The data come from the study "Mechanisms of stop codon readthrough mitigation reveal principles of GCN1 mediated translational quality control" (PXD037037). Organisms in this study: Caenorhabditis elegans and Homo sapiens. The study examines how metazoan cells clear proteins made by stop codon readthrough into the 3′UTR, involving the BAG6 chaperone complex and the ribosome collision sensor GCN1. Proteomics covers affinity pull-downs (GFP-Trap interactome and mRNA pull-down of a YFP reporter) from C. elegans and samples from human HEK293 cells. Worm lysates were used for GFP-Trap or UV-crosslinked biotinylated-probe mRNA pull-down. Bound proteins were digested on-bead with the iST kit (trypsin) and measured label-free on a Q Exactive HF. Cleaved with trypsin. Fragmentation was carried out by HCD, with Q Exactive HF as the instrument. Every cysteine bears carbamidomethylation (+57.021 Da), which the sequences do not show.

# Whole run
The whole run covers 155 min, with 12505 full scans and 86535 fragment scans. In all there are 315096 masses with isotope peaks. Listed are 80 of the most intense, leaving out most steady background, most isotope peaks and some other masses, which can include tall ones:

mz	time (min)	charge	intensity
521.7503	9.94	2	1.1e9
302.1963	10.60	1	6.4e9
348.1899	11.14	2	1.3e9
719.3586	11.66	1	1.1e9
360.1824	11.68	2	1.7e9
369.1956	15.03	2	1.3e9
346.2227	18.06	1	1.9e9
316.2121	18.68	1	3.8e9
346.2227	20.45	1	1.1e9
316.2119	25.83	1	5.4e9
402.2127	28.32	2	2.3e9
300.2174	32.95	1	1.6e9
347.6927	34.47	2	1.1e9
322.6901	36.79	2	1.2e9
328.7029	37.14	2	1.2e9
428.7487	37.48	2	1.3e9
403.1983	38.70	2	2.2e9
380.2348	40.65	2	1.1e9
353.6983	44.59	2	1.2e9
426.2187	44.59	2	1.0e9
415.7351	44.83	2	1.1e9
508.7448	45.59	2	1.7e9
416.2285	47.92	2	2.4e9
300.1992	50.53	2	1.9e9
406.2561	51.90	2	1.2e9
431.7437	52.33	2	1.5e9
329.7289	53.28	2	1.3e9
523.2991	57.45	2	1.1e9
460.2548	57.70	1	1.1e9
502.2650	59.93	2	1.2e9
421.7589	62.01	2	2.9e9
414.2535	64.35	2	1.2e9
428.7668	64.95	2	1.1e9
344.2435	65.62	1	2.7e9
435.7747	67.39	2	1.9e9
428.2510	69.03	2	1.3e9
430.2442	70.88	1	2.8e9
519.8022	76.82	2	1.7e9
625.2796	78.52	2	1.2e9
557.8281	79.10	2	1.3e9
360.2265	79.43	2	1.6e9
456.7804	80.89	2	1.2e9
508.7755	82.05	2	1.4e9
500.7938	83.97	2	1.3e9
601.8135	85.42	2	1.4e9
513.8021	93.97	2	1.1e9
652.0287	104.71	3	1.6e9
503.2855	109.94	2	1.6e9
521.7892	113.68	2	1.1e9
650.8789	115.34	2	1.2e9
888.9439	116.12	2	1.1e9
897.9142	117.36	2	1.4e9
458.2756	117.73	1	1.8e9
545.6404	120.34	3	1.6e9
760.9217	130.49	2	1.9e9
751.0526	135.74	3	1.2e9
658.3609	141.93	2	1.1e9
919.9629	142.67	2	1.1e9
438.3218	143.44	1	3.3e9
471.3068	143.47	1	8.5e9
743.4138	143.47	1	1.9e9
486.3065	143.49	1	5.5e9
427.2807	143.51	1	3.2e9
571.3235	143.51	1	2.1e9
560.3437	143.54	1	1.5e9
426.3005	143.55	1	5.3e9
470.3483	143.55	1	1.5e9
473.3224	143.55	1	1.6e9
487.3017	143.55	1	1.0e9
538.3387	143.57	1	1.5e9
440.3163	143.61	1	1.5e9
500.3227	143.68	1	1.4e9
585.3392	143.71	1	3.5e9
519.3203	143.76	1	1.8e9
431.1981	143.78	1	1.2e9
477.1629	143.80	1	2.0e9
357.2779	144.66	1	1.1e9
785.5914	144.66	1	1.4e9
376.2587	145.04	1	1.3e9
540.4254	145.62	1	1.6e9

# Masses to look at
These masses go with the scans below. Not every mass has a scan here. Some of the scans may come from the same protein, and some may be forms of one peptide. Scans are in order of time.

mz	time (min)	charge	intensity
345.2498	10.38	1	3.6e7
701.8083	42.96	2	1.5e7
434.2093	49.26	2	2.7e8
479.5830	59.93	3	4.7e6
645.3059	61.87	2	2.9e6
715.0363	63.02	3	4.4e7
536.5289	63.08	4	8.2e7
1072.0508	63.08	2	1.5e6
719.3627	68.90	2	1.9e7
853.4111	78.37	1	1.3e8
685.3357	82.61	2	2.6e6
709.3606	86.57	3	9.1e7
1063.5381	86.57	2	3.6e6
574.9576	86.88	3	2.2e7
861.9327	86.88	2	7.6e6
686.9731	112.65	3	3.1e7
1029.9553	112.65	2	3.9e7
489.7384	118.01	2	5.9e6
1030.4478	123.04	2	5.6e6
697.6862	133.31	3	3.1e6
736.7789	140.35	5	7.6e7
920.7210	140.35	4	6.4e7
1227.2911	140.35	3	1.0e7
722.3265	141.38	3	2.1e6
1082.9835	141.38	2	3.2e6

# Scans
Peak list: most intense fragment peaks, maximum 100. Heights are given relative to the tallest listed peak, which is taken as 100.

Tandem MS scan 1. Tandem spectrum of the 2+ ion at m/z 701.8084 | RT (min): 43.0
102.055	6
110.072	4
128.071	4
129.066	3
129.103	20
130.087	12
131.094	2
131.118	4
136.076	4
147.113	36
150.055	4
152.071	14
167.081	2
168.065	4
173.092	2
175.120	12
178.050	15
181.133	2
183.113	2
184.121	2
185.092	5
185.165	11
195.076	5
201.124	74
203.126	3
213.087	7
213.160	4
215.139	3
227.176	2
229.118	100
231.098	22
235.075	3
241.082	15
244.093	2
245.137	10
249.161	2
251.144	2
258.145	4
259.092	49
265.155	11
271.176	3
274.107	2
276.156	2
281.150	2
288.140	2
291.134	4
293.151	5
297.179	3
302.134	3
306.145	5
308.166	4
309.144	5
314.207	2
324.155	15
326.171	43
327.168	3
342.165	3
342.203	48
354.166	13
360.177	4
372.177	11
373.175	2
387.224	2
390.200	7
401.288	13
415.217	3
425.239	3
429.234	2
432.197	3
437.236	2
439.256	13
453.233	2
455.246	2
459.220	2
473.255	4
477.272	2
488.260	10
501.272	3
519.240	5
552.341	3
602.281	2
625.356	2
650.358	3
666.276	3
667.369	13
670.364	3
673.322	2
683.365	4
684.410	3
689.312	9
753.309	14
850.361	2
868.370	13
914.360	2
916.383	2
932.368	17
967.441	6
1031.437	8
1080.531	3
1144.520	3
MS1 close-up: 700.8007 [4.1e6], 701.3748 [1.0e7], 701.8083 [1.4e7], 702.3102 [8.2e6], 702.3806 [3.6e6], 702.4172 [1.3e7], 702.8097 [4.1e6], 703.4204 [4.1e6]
Proposed sequence: EEIVYSM[+31.9898]ENEK
Assignment confidence: 90%
Source protein: Vitellogenin-5 (vit-5, P06125) (or a close relative)
Explained peaks:
  259.092 b2
  342.203 int EIV
  147.113 y1
  231.098 a2
  129.103 y1-H2O
  932.368 y7
  241.082 b2-H2O
  354.166 b3-H2O
  130.087 y1-NH3
  372.177 b3
  1031.437 y8
  390.200 y3
  102.055 a1
  519.240 y4
  258.145 y2-H2O
  136.076 Imm-Y
  1144.520 y9
  373.175 y3-NH3
  276.156 y2
  453.233 b4-H2O
  914.360 y7-H2O

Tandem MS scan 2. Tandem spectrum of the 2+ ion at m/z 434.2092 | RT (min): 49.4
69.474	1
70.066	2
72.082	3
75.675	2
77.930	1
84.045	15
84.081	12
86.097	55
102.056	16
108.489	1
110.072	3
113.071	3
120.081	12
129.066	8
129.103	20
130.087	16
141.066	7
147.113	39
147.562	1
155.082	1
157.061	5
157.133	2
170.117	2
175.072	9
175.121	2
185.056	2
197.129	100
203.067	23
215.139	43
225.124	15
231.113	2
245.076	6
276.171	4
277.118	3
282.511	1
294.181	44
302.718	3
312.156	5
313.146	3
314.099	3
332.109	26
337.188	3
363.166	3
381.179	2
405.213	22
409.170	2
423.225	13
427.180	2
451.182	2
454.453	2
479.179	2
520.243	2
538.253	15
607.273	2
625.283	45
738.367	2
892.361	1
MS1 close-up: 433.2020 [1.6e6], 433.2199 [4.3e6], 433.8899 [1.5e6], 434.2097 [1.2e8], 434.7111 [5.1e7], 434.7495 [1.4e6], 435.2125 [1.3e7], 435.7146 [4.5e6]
Proposed sequence: ELSDEFK
Assignment confidence: 50%
Could also be: EISDEFK (50%)
Leucine and isoleucine cannot be told apart here.
Source protein: Vitellogenin-5 (vit-5, P06125) (or a close relative)
Explained peaks, assuming the first:
  86.097 Imm-L/I
  625.283 y5
  294.181 y2
  215.139 a2
  147.113 y1
  332.109 int SDE
  203.067 int SD
  405.213 y3-H2O
  129.103 y1-H2O
  102.056 a1
  130.087 y1-NH3
  538.253 y4
  84.045 Imm-E-H2O
  225.124 b2-H2O
  423.225 y3
  84.081 Imm-K-NH3
  120.081 Imm-F
  175.072 int SD-CO
  245.076 int DE
  312.156 b3-H2O
  276.171 y2-H2O
  313.146 y5^2
  314.099 int SDE-H2O
  277.118 int EF
  479.179 int SDEF
  427.180 b4-H2O
  520.243 y4-H2O
  607.273 y5-H2O
  738.367 y6
  185.056 int SD-H2O

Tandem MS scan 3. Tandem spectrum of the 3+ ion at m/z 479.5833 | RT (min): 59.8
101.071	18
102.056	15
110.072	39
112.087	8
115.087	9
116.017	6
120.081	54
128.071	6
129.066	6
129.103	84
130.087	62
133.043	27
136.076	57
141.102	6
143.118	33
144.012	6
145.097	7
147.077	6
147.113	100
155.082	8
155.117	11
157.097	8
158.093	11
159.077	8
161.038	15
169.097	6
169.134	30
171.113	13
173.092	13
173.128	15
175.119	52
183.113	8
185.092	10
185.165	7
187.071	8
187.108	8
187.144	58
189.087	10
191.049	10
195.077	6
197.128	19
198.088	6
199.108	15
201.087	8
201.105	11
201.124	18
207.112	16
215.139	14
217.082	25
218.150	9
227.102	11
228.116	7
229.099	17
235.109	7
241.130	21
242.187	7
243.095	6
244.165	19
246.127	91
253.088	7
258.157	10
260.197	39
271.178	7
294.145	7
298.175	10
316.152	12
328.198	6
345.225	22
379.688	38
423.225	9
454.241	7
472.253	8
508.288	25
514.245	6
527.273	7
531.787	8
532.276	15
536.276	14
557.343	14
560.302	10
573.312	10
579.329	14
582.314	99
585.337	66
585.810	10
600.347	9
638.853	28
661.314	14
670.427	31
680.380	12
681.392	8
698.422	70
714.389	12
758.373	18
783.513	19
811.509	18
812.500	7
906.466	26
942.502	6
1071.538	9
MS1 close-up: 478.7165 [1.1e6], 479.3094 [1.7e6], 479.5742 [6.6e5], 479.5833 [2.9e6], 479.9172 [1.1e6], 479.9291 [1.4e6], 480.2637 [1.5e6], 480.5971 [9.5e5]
Proposed sequence: CITRPETAYGLR
Assignment confidence: 99%
Source protein: Vitellogenin-5 (vit-5, P06125) (or a close relative)
Explained peaks:
  582.314 y10^2
  246.127 a2
  136.076 Imm-Y
  175.119 y1
  638.853 y11^2
  133.043 a1
  906.466 y8
  508.288 y4
  345.225 y3
  102.056 Imm-E
  579.329 y5
  680.380 y6
  158.093 y1-NH3
  573.312 y10-H2O^2
  531.787 y9^2
  112.087 Imm-R-NH3
  271.178 y2-NH3
  514.245 b4-NH3
  328.198 y3-NH3

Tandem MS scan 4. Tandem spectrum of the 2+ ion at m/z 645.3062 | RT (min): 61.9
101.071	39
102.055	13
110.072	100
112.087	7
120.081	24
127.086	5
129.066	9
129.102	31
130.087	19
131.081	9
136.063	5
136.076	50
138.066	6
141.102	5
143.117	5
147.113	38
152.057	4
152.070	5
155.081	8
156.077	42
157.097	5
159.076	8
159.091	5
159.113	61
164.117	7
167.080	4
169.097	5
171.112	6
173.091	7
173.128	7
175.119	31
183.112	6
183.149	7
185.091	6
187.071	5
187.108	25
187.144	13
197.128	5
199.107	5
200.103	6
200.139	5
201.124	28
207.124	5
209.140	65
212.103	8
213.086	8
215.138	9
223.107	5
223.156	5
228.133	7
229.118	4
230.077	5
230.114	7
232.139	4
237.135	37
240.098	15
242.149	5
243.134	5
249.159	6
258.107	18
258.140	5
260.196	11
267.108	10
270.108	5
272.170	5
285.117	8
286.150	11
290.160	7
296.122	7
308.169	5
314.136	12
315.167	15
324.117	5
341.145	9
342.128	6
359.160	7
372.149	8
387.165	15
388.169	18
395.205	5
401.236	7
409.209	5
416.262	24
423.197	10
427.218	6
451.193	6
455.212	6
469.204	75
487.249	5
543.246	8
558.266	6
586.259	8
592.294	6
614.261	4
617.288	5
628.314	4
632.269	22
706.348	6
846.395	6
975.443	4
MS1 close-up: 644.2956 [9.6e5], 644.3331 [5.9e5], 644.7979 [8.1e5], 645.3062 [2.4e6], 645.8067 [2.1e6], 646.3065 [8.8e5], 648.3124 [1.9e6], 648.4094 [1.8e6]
Proposed sequence: SVQETLYPSEH
Assignment confidence: 99%
Source protein: Vitellogenin-5 (vit-5, P06125) (or a close relative)
Explained peaks:
  110.072 Imm-H
  469.204 y4
  159.113 a2
  136.076 Imm-Y
  156.077 y1
  101.071 Imm-Q
  187.108 b2
  632.269 y5
  315.167 b3
  102.055 Imm-E
  314.136 int PSE
  267.108 y2-H2O
  285.117 y2
  543.246 y9-H2O^2
  372.149 y3
  296.122 int PSE-H2O
  451.193 y4-H2O
  846.395 y7
  138.066 y1-H2O
  169.097 b2-H2O
  975.443 y8
  614.261 y5-H2O

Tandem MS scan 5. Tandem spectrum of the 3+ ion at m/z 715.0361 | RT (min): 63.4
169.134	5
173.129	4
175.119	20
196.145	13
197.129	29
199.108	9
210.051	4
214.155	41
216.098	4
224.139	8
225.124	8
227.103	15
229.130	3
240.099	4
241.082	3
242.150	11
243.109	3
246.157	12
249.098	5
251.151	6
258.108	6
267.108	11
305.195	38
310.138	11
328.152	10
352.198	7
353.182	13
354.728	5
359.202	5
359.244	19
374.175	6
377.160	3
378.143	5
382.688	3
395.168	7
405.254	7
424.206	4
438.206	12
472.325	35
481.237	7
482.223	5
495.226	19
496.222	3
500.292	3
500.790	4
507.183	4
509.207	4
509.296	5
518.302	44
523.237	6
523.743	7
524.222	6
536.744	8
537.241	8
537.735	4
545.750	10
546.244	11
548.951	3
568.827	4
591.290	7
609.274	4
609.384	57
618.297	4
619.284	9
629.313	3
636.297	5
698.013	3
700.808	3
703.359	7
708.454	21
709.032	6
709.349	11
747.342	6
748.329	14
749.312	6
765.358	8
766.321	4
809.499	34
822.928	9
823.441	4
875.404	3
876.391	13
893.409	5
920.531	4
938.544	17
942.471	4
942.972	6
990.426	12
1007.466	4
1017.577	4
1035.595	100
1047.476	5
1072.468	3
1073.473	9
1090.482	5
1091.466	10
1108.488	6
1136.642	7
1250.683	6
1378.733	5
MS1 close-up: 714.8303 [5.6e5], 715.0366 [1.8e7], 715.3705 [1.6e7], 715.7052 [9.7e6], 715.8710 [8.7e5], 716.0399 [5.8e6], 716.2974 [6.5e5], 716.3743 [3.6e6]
Proposed sequence: QIQEHEQNTPETVHLIAR
Assignment confidence: 99%
Source protein: Vitellogenin-5 (vit-5, P06125) (or a close relative)
Explained peaks:
  1035.595 y9
  609.384 y5
  518.302 y9^2
  214.155 a2
  305.195 y5^2
  472.325 y4
  809.499 y7
  708.454 y6
  175.119 y1
  495.226 b8-H2O^2
  359.244 y3
  938.544 y8
  227.103 int PE
  748.329 b6-NH3
  876.391 b7-NH3
  353.182 b3-NH3
  246.157 y2
  438.206 b7-H2O^2
  990.426 b8-NH3
  242.150 b2
  267.108 int EH
  546.244 b9-NH3^2
  310.138 int TPE-H2O
  1091.466 b9-NH3
  328.152 int TPE
  545.750 b9-H2O^2
  199.108 int TP
  619.284 b5-NH3
  822.928 y14^2
  224.139 b2-H2O
  225.124 b2-NH3
  765.358 b6
  1136.642 y10
  481.237 b4-H2O
  352.198 b3-H2O
  395.168 int QEH
  405.254 y7^2
  1250.683 y11
  251.151 int HL
  374.175 b6-H2O^2
  709.032 precursor-H2O^3
  942.972 y16-NH3^2
  258.108 int QE
  747.342 b6-H2O
  1090.482 b9-H2O
  893.409 b7
  482.223 b4-NH3
  1378.733 y12
  354.728 y6^2
  249.098 int EH-H2O
  509.296 y9-H2O^2
  568.827 y10^2
  1017.577 y9-H2O
  509.207 int HEQN
  216.098 int NT
  942.471 y16-H2O^2
  920.531 y8-H2O
  1007.466 b8
  240.099 int QE-H2O
  618.297 b5-H2O
  243.109 int QN
  875.404 b7-H2O
  229.130 y2-NH3
  377.160 int QEH-H2O

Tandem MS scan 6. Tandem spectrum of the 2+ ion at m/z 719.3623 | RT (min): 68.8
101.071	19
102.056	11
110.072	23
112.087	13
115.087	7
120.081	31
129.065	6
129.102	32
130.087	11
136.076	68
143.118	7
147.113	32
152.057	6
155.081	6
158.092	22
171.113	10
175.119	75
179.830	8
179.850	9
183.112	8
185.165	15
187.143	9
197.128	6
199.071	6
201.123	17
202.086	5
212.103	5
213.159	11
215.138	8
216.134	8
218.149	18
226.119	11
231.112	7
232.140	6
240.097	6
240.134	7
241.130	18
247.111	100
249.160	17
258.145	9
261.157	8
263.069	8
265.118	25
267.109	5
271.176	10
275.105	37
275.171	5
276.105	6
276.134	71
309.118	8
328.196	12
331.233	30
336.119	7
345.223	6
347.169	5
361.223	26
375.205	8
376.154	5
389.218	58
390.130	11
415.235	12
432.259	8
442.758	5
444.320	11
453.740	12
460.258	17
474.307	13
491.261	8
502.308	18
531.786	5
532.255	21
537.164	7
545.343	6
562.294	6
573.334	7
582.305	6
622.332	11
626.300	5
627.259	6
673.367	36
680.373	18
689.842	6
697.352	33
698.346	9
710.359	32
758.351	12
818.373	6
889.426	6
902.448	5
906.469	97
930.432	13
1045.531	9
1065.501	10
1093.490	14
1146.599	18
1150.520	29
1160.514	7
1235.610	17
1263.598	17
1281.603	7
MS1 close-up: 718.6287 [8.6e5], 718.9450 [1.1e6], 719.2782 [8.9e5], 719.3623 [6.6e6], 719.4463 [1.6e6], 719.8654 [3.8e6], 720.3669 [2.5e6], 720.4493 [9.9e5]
Proposed sequence: unknown

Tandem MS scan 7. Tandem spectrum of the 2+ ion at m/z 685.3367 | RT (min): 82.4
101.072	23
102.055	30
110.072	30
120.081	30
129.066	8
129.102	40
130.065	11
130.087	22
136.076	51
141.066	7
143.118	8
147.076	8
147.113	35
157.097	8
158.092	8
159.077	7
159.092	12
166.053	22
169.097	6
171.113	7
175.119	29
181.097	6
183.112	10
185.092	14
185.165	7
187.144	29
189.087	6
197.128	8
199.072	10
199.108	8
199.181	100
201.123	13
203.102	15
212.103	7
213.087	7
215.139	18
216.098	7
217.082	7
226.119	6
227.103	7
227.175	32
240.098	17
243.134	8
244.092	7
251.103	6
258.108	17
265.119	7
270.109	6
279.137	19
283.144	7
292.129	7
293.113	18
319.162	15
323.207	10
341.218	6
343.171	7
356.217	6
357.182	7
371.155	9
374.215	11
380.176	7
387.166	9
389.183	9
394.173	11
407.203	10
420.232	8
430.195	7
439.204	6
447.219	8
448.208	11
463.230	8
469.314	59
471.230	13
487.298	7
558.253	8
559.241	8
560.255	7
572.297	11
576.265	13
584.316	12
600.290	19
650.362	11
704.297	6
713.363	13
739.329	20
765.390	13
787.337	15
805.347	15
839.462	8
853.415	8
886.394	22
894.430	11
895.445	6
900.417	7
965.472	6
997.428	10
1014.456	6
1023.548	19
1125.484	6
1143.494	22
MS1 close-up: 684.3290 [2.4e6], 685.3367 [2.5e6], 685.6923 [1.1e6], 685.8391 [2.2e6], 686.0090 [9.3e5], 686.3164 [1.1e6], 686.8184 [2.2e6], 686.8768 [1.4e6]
Proposed sequence: LIEQFYQQ[+0.9840]GDK
Assignment confidence: 60%
Could also be: LIEQFYQ[+0.9840]QGDK (40%)
Positional isomers that this scan does not fully resolve.
Source protein: Vitellogenin-5 (vit-5, P06125)
Explained peaks, assuming the first:
  199.181 a2
  136.076 Imm-Y
  129.102 y1-H2O
  147.113 y1
  227.175 b2
  120.081 Imm-F
  102.055 Imm-E
  101.072 Imm-Q
  130.087 y1-NH3
  886.394 y7
  1143.494 y9
  739.329 y6
  319.162 y3
  576.265 y5
  448.208 y4
  997.428 y8-NH3
  559.241 y5-NH3
  558.253 y5-H2O
  430.195 y4-H2O
  1014.456 y8
  1125.484 y9-H2O
  356.217 b3

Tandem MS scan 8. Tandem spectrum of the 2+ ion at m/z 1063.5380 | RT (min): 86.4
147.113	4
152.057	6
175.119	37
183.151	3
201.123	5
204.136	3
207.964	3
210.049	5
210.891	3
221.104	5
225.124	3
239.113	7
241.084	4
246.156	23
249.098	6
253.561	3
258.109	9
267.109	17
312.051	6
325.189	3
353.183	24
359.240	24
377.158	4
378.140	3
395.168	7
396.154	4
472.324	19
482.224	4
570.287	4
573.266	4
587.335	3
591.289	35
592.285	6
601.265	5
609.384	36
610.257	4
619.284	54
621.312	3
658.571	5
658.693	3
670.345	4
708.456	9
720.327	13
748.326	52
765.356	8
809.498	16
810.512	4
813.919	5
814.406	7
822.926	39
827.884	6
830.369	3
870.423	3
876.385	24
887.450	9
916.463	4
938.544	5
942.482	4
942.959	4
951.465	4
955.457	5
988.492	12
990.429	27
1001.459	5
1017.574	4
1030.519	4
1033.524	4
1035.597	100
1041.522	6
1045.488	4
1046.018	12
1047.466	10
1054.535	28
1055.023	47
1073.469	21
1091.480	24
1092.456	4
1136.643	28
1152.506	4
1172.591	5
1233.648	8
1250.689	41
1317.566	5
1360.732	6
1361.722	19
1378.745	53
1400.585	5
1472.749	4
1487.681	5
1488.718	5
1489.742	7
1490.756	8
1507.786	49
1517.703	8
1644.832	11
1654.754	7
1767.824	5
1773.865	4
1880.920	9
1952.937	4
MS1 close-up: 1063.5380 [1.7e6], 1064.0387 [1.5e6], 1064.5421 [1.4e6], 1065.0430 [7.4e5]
Against scan 5, this peptide measures about 17.03 Da lighter. Recurring here: scan 5's y6, y7, y8, y9, y10, y11, y12 and y14^2. Shifted by that mass: scan 5's b2 to 225.124, b6 to 748.326, b7 to 876.385, b8 to 990.429.
Proposed sequence: [-17.0265]-QIQEHEQNTPETVHLIAR
Assignment confidence: 99%
Source protein: Vitellogenin-5 (vit-5, P06125) (or a close relative)
Explained peaks:
  1035.597 y9
  619.284 b5
  1378.745 y12
  748.326 b6
  1507.786 y13
  1055.023 precursor-NH3^2
  1250.689 y11
  822.926 y14^2
  175.119 y1
  609.384 y5
  591.289 a5
  1054.535 precursor-H2O^2
  1136.643 y10
  990.429 b8
  876.385 b7
  359.240 y3
  353.183 b3
  1091.480 b9
  246.156 y2
  1073.469 b9-H2O
  472.324 y4
  1361.722 y12-NH3
  267.109 int EH
  809.498 y7
  720.327 a6
  1644.832 y14
  708.456 y6
  1880.920 b16
  258.109 int QE
  887.450 y15^2
  1233.648 y11-NH3
  1490.756 y13-NH3
  1517.703 b13
  1654.754 b14
  814.406 y14-NH3^2
  395.168 int QEH
  239.113 int EH-CO
  1360.732 y12-H2O
  827.884 b14^2
  249.098 int EH-H2O
  813.919 y14-H2O^2
  201.123 int TV
  938.544 y8
  1767.824 b15
  1317.566 b11
  942.482 y16-H2O^2
  396.154 int EHE
  482.224 b4
  942.959 y16-NH3^2
  377.158 int QEH-H2O
  225.124 b2
  325.189 a3
  378.140 int EHE-H2O

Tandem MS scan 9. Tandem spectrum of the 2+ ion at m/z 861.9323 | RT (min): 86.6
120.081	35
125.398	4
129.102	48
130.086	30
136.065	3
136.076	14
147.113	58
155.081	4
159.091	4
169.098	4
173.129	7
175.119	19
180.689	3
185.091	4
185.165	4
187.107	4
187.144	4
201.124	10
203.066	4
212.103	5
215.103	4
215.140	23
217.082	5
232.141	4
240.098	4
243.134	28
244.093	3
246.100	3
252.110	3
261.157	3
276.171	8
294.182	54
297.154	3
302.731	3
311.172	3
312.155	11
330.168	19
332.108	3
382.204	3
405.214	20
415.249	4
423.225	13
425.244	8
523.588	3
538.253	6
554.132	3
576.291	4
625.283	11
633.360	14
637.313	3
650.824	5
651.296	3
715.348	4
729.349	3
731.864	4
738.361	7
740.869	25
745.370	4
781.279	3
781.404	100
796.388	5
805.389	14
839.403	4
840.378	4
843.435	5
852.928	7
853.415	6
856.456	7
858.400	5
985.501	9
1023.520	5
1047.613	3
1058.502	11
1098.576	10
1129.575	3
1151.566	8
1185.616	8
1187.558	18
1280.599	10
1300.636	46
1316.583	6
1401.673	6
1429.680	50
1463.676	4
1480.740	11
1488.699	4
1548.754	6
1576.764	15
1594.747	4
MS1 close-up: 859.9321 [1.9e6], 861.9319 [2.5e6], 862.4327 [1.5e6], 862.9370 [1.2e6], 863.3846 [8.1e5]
Proposed sequence: IESLEQRELSDEFK
Assignment confidence: 99%
Source protein: Vitellogenin-5 (vit-5, P06125)
Explained peaks:
  147.113 y1
  294.182 y2
  1429.680 b12
  129.102 y1-H2O
  1300.636 b11
  120.081 Imm-F
  130.086 y1-NH3
  243.134 b2
  740.869 y12^2
  215.140 a2
  405.214 y3-H2O
  330.168 b3
  1576.764 b13
  805.389 y13^2
  423.225 y3
  1480.740 y12
  312.155 b3-H2O
  625.283 y5
  1280.599 y10
  201.124 int SL
  1098.576 b9
  985.501 b8
  425.244 b4-H2O
  1151.566 y9
  276.171 y2-H2O
  1185.616 b10
  173.129 int SL-CO
  856.456 b7
  852.928 precursor-H2O^2
  738.361 y6
  853.415 precursor-NH3^2
  1548.754 a13
  538.253 y4
  650.824 b11^2
  217.082 int ES
  1023.520 y8
  796.388 y13-H2O^2
  715.348 b12^2
  576.291 y9^2
  731.864 y12-H2O^2
  203.066 int SD
  332.108 int SDE

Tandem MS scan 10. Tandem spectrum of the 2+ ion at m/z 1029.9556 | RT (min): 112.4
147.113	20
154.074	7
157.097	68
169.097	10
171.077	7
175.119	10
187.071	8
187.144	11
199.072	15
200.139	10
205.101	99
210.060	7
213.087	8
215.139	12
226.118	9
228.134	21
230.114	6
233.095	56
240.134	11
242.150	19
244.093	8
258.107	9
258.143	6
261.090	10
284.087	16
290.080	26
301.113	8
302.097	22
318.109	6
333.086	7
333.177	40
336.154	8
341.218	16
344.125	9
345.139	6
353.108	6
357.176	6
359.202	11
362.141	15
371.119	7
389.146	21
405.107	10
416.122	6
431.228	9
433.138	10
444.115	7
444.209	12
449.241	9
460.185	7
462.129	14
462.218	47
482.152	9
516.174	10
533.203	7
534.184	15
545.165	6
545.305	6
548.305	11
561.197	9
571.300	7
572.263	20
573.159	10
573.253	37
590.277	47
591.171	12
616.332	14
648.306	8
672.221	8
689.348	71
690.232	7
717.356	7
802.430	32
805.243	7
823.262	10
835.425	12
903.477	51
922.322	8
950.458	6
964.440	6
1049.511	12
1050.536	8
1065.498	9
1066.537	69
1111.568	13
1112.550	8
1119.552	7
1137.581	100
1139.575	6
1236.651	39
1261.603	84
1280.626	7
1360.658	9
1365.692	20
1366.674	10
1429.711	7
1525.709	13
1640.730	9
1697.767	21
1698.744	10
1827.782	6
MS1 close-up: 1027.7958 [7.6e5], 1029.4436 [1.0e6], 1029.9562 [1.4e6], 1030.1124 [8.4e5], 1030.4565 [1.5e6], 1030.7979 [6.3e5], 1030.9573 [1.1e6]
Proposed sequence: TMEGDCEVAYTIVQEGEK
Assignment confidence: 99%
Source protein: Vitellogenin-5 (vit-5, P06125) (or a close relative)
Explained peaks:
  1137.581 y10
  205.101 a2
  689.348 y6
  1066.537 y9
  233.095 b2
  903.477 y8
  462.218 y4
  590.277 y5
  333.177 y3
  1236.651 y11
  573.253 y5-NH3
  802.430 y7
  290.080 int CE
  302.097 int EGD
  389.146 int CEV
  1697.767 y15
  228.134 int VQ
  147.113 y1
  572.263 y5-H2O
  1365.692 y12
  341.218 int IVQ
  284.087 int EGD-H2O
  362.141 b3
  534.184 b5
  462.129 int EGDC
  1525.709 y13
  215.139 int TI
  1049.511 y9-NH3
  444.209 y4-H2O
  187.144 int TI-CO
  261.090 int ME
  433.138 int MEGD
  823.262 b7
  200.139 int VQ-CO
  516.174 b5-H2O
  405.107 int DCE
  258.107 int QE
  1640.730 y14
  449.241 int AYTI
  344.125 b3-H2O
  922.322 b8
  187.071 int EG
  336.154 int AYT
  1119.552 y10-H2O
  805.243 b7-H2O
  460.185 int CEVA
  333.086 int GDC
  357.176 int VQE
  258.143 y2-H2O
  230.114 int QE-CO
  318.109 int MEG

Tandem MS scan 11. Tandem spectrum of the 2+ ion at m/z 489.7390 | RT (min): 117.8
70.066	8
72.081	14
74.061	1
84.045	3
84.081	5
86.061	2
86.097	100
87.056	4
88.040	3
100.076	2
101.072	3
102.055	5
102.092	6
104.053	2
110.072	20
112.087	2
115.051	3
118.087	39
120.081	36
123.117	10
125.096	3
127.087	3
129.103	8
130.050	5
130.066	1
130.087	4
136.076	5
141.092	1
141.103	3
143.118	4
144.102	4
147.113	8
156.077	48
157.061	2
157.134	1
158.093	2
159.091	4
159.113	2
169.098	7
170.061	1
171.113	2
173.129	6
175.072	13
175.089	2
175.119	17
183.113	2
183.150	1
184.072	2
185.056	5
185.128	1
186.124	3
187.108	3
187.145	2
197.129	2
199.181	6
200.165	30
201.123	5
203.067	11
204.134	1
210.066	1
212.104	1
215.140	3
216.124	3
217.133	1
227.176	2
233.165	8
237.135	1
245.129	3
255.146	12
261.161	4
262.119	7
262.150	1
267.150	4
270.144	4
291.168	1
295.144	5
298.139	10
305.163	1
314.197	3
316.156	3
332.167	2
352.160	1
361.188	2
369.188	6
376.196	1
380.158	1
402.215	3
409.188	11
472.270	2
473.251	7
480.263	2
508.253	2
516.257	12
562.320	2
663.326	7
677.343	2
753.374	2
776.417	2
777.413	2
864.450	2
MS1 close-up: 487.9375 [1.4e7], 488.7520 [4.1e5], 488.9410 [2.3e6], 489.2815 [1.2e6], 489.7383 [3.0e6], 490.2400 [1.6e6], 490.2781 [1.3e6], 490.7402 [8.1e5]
Proposed sequence: DSLFFNVH
Assignment confidence: 99%
Source protein: Vitellogenin-5 (vit-5, P06125) (or a close relative)
Explained peaks:
  86.097 Imm-L/I
  156.077 y1
  120.081 Imm-F
  110.072 Imm-H
  72.081 Imm-V
  175.072 a2
  516.257 y4
  255.146 y2
  203.067 b2
  409.188 int FFN
  298.139 b3-H2O
  233.165 int LF-CO
  262.119 int FN
  663.326 y5
  173.129 int SL-CO
  369.188 y3
  185.056 b2-H2O
  295.144 int FF
  201.123 int SL
  87.056 Imm-N
  267.150 int FF-CO
  261.161 int LF
  88.040 a1
  183.113 int SL-H2O
  361.188 int FNV
  508.253 int FFNV
  332.167 y5^2
  776.417 y6
  237.135 y2-H2O
  352.160 y3-NH3

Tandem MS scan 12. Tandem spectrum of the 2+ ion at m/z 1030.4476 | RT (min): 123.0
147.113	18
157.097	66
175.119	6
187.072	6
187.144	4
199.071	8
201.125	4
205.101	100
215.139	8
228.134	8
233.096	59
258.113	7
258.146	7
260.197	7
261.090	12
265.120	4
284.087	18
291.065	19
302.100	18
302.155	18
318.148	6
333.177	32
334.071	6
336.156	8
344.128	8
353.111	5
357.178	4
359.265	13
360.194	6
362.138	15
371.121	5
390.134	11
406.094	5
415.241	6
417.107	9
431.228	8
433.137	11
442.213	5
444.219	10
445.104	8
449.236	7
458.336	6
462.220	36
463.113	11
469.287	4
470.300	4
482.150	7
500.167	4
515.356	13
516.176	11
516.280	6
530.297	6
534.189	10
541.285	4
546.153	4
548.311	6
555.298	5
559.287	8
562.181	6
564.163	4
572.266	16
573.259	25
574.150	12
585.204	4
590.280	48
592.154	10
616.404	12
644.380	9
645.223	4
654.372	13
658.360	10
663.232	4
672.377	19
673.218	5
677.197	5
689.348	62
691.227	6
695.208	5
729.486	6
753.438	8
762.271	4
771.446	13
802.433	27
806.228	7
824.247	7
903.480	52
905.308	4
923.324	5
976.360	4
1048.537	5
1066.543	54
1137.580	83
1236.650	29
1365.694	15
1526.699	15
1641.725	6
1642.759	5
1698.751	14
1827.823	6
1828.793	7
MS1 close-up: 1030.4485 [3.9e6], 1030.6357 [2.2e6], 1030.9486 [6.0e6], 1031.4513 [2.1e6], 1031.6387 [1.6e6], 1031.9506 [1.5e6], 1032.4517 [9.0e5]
Proposed sequence: unidentified

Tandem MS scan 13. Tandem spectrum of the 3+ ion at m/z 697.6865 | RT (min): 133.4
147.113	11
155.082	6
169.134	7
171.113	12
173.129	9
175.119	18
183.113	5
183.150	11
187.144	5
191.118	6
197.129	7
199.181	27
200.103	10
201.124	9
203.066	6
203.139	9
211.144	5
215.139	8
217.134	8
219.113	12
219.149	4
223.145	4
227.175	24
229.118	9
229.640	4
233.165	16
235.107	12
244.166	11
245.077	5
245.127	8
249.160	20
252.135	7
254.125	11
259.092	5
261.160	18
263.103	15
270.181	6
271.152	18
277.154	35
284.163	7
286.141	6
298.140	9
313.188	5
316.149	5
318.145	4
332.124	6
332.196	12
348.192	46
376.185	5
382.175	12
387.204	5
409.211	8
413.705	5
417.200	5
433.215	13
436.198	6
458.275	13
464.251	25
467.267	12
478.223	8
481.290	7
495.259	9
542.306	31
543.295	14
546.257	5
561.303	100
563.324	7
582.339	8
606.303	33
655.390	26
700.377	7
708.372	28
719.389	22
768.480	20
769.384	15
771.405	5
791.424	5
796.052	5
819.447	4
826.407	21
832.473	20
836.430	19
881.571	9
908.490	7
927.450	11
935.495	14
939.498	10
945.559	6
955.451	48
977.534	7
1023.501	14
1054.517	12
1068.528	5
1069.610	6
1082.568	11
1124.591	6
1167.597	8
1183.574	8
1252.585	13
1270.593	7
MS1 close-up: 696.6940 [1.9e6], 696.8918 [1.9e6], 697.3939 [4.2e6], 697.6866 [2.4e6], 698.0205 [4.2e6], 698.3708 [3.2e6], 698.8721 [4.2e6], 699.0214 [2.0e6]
Proposed sequence: NRPLTDEELDSLFPPGYK
Assignment confidence: 99%
Source protein: Splicing factor 3B subunit 1 domain-containing protein (sftb-1, G5EEQ8)
Explained peaks:
  561.303 y5
  955.451 b8
  348.192 int SLF
  708.372 y6
  464.251 y4
  826.407 b7
  271.152 b2
  1252.585 b11-H2O
  147.113 y1
  254.125 b2-NH3
  927.450 a8
  298.140 int LDS-H2O
  478.223 b8^2
  582.339 b5
  1183.574 b10
  908.490 y8
  1270.593 b11
  252.135 int PPG
  481.290 b4
  1068.528 b9
  413.705 b7^2
  316.149 int LDS
  318.145 int PGY

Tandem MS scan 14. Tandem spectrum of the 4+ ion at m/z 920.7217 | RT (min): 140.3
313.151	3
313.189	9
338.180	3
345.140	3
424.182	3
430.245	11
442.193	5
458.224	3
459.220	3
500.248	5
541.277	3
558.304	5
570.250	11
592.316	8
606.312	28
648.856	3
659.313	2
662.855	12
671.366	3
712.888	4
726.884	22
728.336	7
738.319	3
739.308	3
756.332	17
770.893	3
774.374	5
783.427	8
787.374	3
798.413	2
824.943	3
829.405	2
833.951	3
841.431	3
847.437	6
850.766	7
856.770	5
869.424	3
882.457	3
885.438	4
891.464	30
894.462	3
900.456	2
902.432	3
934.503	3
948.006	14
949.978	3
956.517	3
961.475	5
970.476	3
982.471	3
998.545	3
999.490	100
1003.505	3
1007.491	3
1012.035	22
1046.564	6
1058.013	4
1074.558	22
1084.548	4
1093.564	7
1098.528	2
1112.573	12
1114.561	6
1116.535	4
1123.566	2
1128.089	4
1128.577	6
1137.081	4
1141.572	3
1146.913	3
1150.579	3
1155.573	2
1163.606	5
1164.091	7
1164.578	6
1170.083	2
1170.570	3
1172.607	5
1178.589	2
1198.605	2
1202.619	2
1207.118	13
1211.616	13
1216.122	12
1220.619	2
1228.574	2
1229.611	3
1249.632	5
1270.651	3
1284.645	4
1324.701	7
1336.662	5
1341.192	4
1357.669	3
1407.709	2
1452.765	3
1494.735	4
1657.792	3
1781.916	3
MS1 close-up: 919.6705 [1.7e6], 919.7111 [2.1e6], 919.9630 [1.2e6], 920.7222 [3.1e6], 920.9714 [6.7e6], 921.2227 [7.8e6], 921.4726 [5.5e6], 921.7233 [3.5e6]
Proposed sequence: LQAVDDRYIHLQLTDIQYSASHIPQSEQWPK
Assignment confidence: 99%
Source protein: Vitellogenin-5 (vit-5, P06125)
Explained peaks:
  999.490 y8
  891.464 b15^2
  606.312 b10^2
  1012.035 b17^2
  1074.558 b9
  726.884 b12^2
  756.332 int PQSEQW
  948.006 b16^2
  1211.616 b10
  1207.118 b21-H2O^2
  1216.122 b21^2
  1112.573 y9
  662.855 b11^2
  570.250 int PQSEQ
  430.245 y3
  313.189 b3
  783.427 b13^2
  1164.091 b20-NH3^2
  1093.564 b18^2
  1324.701 b11
  1114.561 y19^2
  1046.564 a9
  1128.577 b19-NH3^2
  442.193 int PQSE
  500.248 y8^2
  961.475 b8
  774.374 y6
  558.304 y4
  1172.607 b20^2
  856.770 b22^3
  1249.632 y10
  1163.606 b20-H2O^2
  1336.662 y11
  1128.089 b19-H2O^2
  1284.645 b22^2
  1494.735 y13
  1341.192 b23^2
  1058.013 y18^2
  1137.081 b19^2
  345.140 int QSE
  894.462 b23^3
  1146.913 y29^3
  902.432 y7
  833.951 b14^2
  1007.491 y17^2
  982.471 y8-NH3
  541.277 y4-NH3
  313.151 int PQS
  458.224 int QLTD
  882.457 b15-H2O^2
  1657.792 y14
  338.180 int SHI
  1781.916 b15
  1452.765 b12
  949.978 y16^2
  824.943 b14-H2O^2
  1407.709 y12
  829.405 y14^2
  1178.589 y20^2
  798.413 b7
  1170.083 y20-NH3^2

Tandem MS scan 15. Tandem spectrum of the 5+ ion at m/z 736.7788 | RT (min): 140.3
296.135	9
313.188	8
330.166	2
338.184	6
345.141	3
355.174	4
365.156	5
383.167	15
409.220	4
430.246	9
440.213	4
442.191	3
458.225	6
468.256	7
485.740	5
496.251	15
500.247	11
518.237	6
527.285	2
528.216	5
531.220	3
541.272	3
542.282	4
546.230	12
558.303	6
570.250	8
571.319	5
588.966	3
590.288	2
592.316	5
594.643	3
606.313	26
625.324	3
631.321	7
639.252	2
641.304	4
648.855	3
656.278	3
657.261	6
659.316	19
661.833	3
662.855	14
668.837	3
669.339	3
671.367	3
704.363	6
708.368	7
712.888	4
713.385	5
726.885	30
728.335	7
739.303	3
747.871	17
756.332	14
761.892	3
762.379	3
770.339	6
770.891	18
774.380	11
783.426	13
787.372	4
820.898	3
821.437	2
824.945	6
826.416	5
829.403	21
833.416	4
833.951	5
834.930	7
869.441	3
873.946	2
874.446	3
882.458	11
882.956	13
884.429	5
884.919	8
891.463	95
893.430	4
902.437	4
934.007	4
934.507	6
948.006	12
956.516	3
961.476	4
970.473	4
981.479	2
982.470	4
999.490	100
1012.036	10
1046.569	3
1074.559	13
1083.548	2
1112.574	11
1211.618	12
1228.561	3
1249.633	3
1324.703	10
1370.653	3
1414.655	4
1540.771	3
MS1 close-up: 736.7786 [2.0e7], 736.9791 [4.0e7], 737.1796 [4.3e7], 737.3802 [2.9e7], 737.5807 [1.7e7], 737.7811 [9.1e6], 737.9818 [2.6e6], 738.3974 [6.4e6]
The same neutral mass as scan 14, in a different charge state and at about the same time. The peaks in common include scan 14's y4, y6, y7, y8, y8^2, y9, y10 and y14^2.
Proposed sequence: LQAVDDRYIHLQLTDIQYSASHIPQSEQWPK
Assignment confidence: 99%
Source protein: Vitellogenin-5 (vit-5, P06125)
Explained peaks:
  999.490 y8
  891.463 b15^2
  726.885 b12^2
  606.313 b10^2
  829.403 y14^2
  747.871 y13^2
  383.167 int SASH
  662.855 b11^2
  756.332 int PQSEQW
  783.426 b13^2
  1074.559 b9
  882.956 b15-NH3^2
  1211.618 b10
  948.006 b16^2
  1112.574 y9
  882.458 b15-H2O^2
  500.247 y8^2
  774.380 y6
  1012.036 b17^2
  1324.703 b11
  296.135 int ASH
  430.246 y3
  570.250 int PQSEQ
  313.188 b3
  884.919 y15-NH3^2
  824.945 b14-H2O^2
  458.225 int QLTD
  338.184 int SHI
  558.303 y4
  833.951 b14^2
  884.429 y7-H2O
  409.220 int ASHI
  893.430 y15^2
  961.476 b8
  902.437 y7
  982.470 y8-NH3
  594.643 b15^3
  625.324 y10^2
  1046.569 a9
  442.191 int PQSE
  541.272 y4-NH3
  1249.633 y10
  869.441 y22^3
  820.898 y14-NH3^2
  669.339 y5-H2O
  531.220 int SEQW
  345.141 int QSE
  668.837 y11^2
  981.479 y8-H2O
  330.166 int LTD
  527.285 b5

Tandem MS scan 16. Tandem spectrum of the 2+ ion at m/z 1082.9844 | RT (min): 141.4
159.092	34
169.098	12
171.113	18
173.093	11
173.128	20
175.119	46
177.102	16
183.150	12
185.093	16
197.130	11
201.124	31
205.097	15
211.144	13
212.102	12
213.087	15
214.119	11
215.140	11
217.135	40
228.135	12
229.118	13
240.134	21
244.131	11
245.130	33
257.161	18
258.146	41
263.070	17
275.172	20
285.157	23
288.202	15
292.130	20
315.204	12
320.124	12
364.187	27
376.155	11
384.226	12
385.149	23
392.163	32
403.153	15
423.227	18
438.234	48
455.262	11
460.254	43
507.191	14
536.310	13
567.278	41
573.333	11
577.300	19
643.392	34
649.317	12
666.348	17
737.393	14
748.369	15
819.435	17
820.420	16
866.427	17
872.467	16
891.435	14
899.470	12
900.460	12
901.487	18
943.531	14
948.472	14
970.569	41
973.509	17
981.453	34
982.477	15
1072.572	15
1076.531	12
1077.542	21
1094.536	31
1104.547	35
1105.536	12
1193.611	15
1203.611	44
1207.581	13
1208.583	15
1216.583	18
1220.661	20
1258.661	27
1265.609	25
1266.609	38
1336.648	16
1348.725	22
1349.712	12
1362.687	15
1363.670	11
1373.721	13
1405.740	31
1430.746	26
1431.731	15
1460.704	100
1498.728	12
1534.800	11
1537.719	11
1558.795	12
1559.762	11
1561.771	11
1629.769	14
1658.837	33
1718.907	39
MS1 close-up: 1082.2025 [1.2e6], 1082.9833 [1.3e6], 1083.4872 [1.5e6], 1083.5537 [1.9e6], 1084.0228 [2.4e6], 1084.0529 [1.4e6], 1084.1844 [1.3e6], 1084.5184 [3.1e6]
Proposed sequence: GFDPFM[+15.9949]NM[+15.9949]VIDEAVEYQK
Assignment confidence: 99%
Source protein: Probable small nuclear ribonucleoprotein G (snr-7, Q9N4G9)
Explained peaks:
  438.234 y3
  258.146 y2-NH3
  567.278 y4
  981.453 y8
  1094.536 y9
  275.172 y2
  292.130 a3
  257.161 y2-H2O
  866.427 y7
  666.348 y5
  177.102 a2
  1193.611 y10
  205.097 b2
  320.124 b3
  1076.531 y9-H2O
  649.317 y5-NH3
  1537.719 y13-CH4SO

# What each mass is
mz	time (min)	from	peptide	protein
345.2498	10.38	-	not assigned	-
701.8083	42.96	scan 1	EEIVYSM[+31.9898]ENEK	vit-5 (or a close relative)
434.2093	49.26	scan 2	ELSDEFK (I or L uncertain)	vit-5 (or a close relative)
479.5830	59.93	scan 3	CITRPETAYGLR	vit-5 (or a close relative)
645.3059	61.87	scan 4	SVQETLYPSEH	vit-5 (or a close relative)
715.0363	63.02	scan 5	QIQEHEQNTPETVHLIAR	vit-5 (or a close relative)
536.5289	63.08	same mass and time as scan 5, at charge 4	QIQEHEQNTPETVHLIAR	vit-5 (or a close relative)
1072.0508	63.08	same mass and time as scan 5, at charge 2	QIQEHEQNTPETVHLIAR	vit-5 (or a close relative)
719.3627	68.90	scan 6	not assigned	-
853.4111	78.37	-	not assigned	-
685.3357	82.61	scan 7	LIEQFYQQ[+0.9840]GDK (site uncertain)	vit-5
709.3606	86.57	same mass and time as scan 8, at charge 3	[-17.0265]-QIQEHEQNTPETVHLIAR	vit-5 (or a close relative)
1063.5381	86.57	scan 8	[-17.0265]-QIQEHEQNTPETVHLIAR	vit-5 (or a close relative)
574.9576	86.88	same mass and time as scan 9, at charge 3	IESLEQRELSDEFK	vit-5
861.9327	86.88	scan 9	IESLEQRELSDEFK	vit-5
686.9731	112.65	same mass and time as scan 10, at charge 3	TMEGDCEVAYTIVQEGEK	vit-5 (or a close relative)
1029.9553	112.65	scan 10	TMEGDCEVAYTIVQEGEK	vit-5 (or a close relative)
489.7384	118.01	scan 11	DSLFFNVH	vit-5 (or a close relative)
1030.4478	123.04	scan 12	not assigned	-
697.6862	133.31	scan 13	NRPLTDEELDSLFPPGYK	sftb-1
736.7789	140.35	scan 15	LQAVDDRYIHLQLTDIQYSASHIPQSEQWPK	vit-5
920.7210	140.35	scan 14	LQAVDDRYIHLQLTDIQYSASHIPQSEQWPK	vit-5
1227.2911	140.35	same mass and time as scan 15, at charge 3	LQAVDDRYIHLQLTDIQYSASHIPQSEQWPK	vit-5
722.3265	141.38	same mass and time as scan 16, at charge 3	GFDPFM[+15.9949]NM[+15.9949]VIDEAVEYQK	snr-7
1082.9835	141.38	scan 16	GFDPFM[+15.9949]NM[+15.9949]VIDEAVEYQK	snr-7

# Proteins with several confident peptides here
- Scans 1, 2, 3, 4, 5, 7, 8, 9, 10, 11, 14 and 15: 10 peptides of Vitellogenin-5 (vit-5, P06125). These scans cover residues 60-104, 167-174, 177-194, 206-217, 294-315, 339-356 and 424-434 of its 1603 residues. 7 of the peptides could also come from a close relative.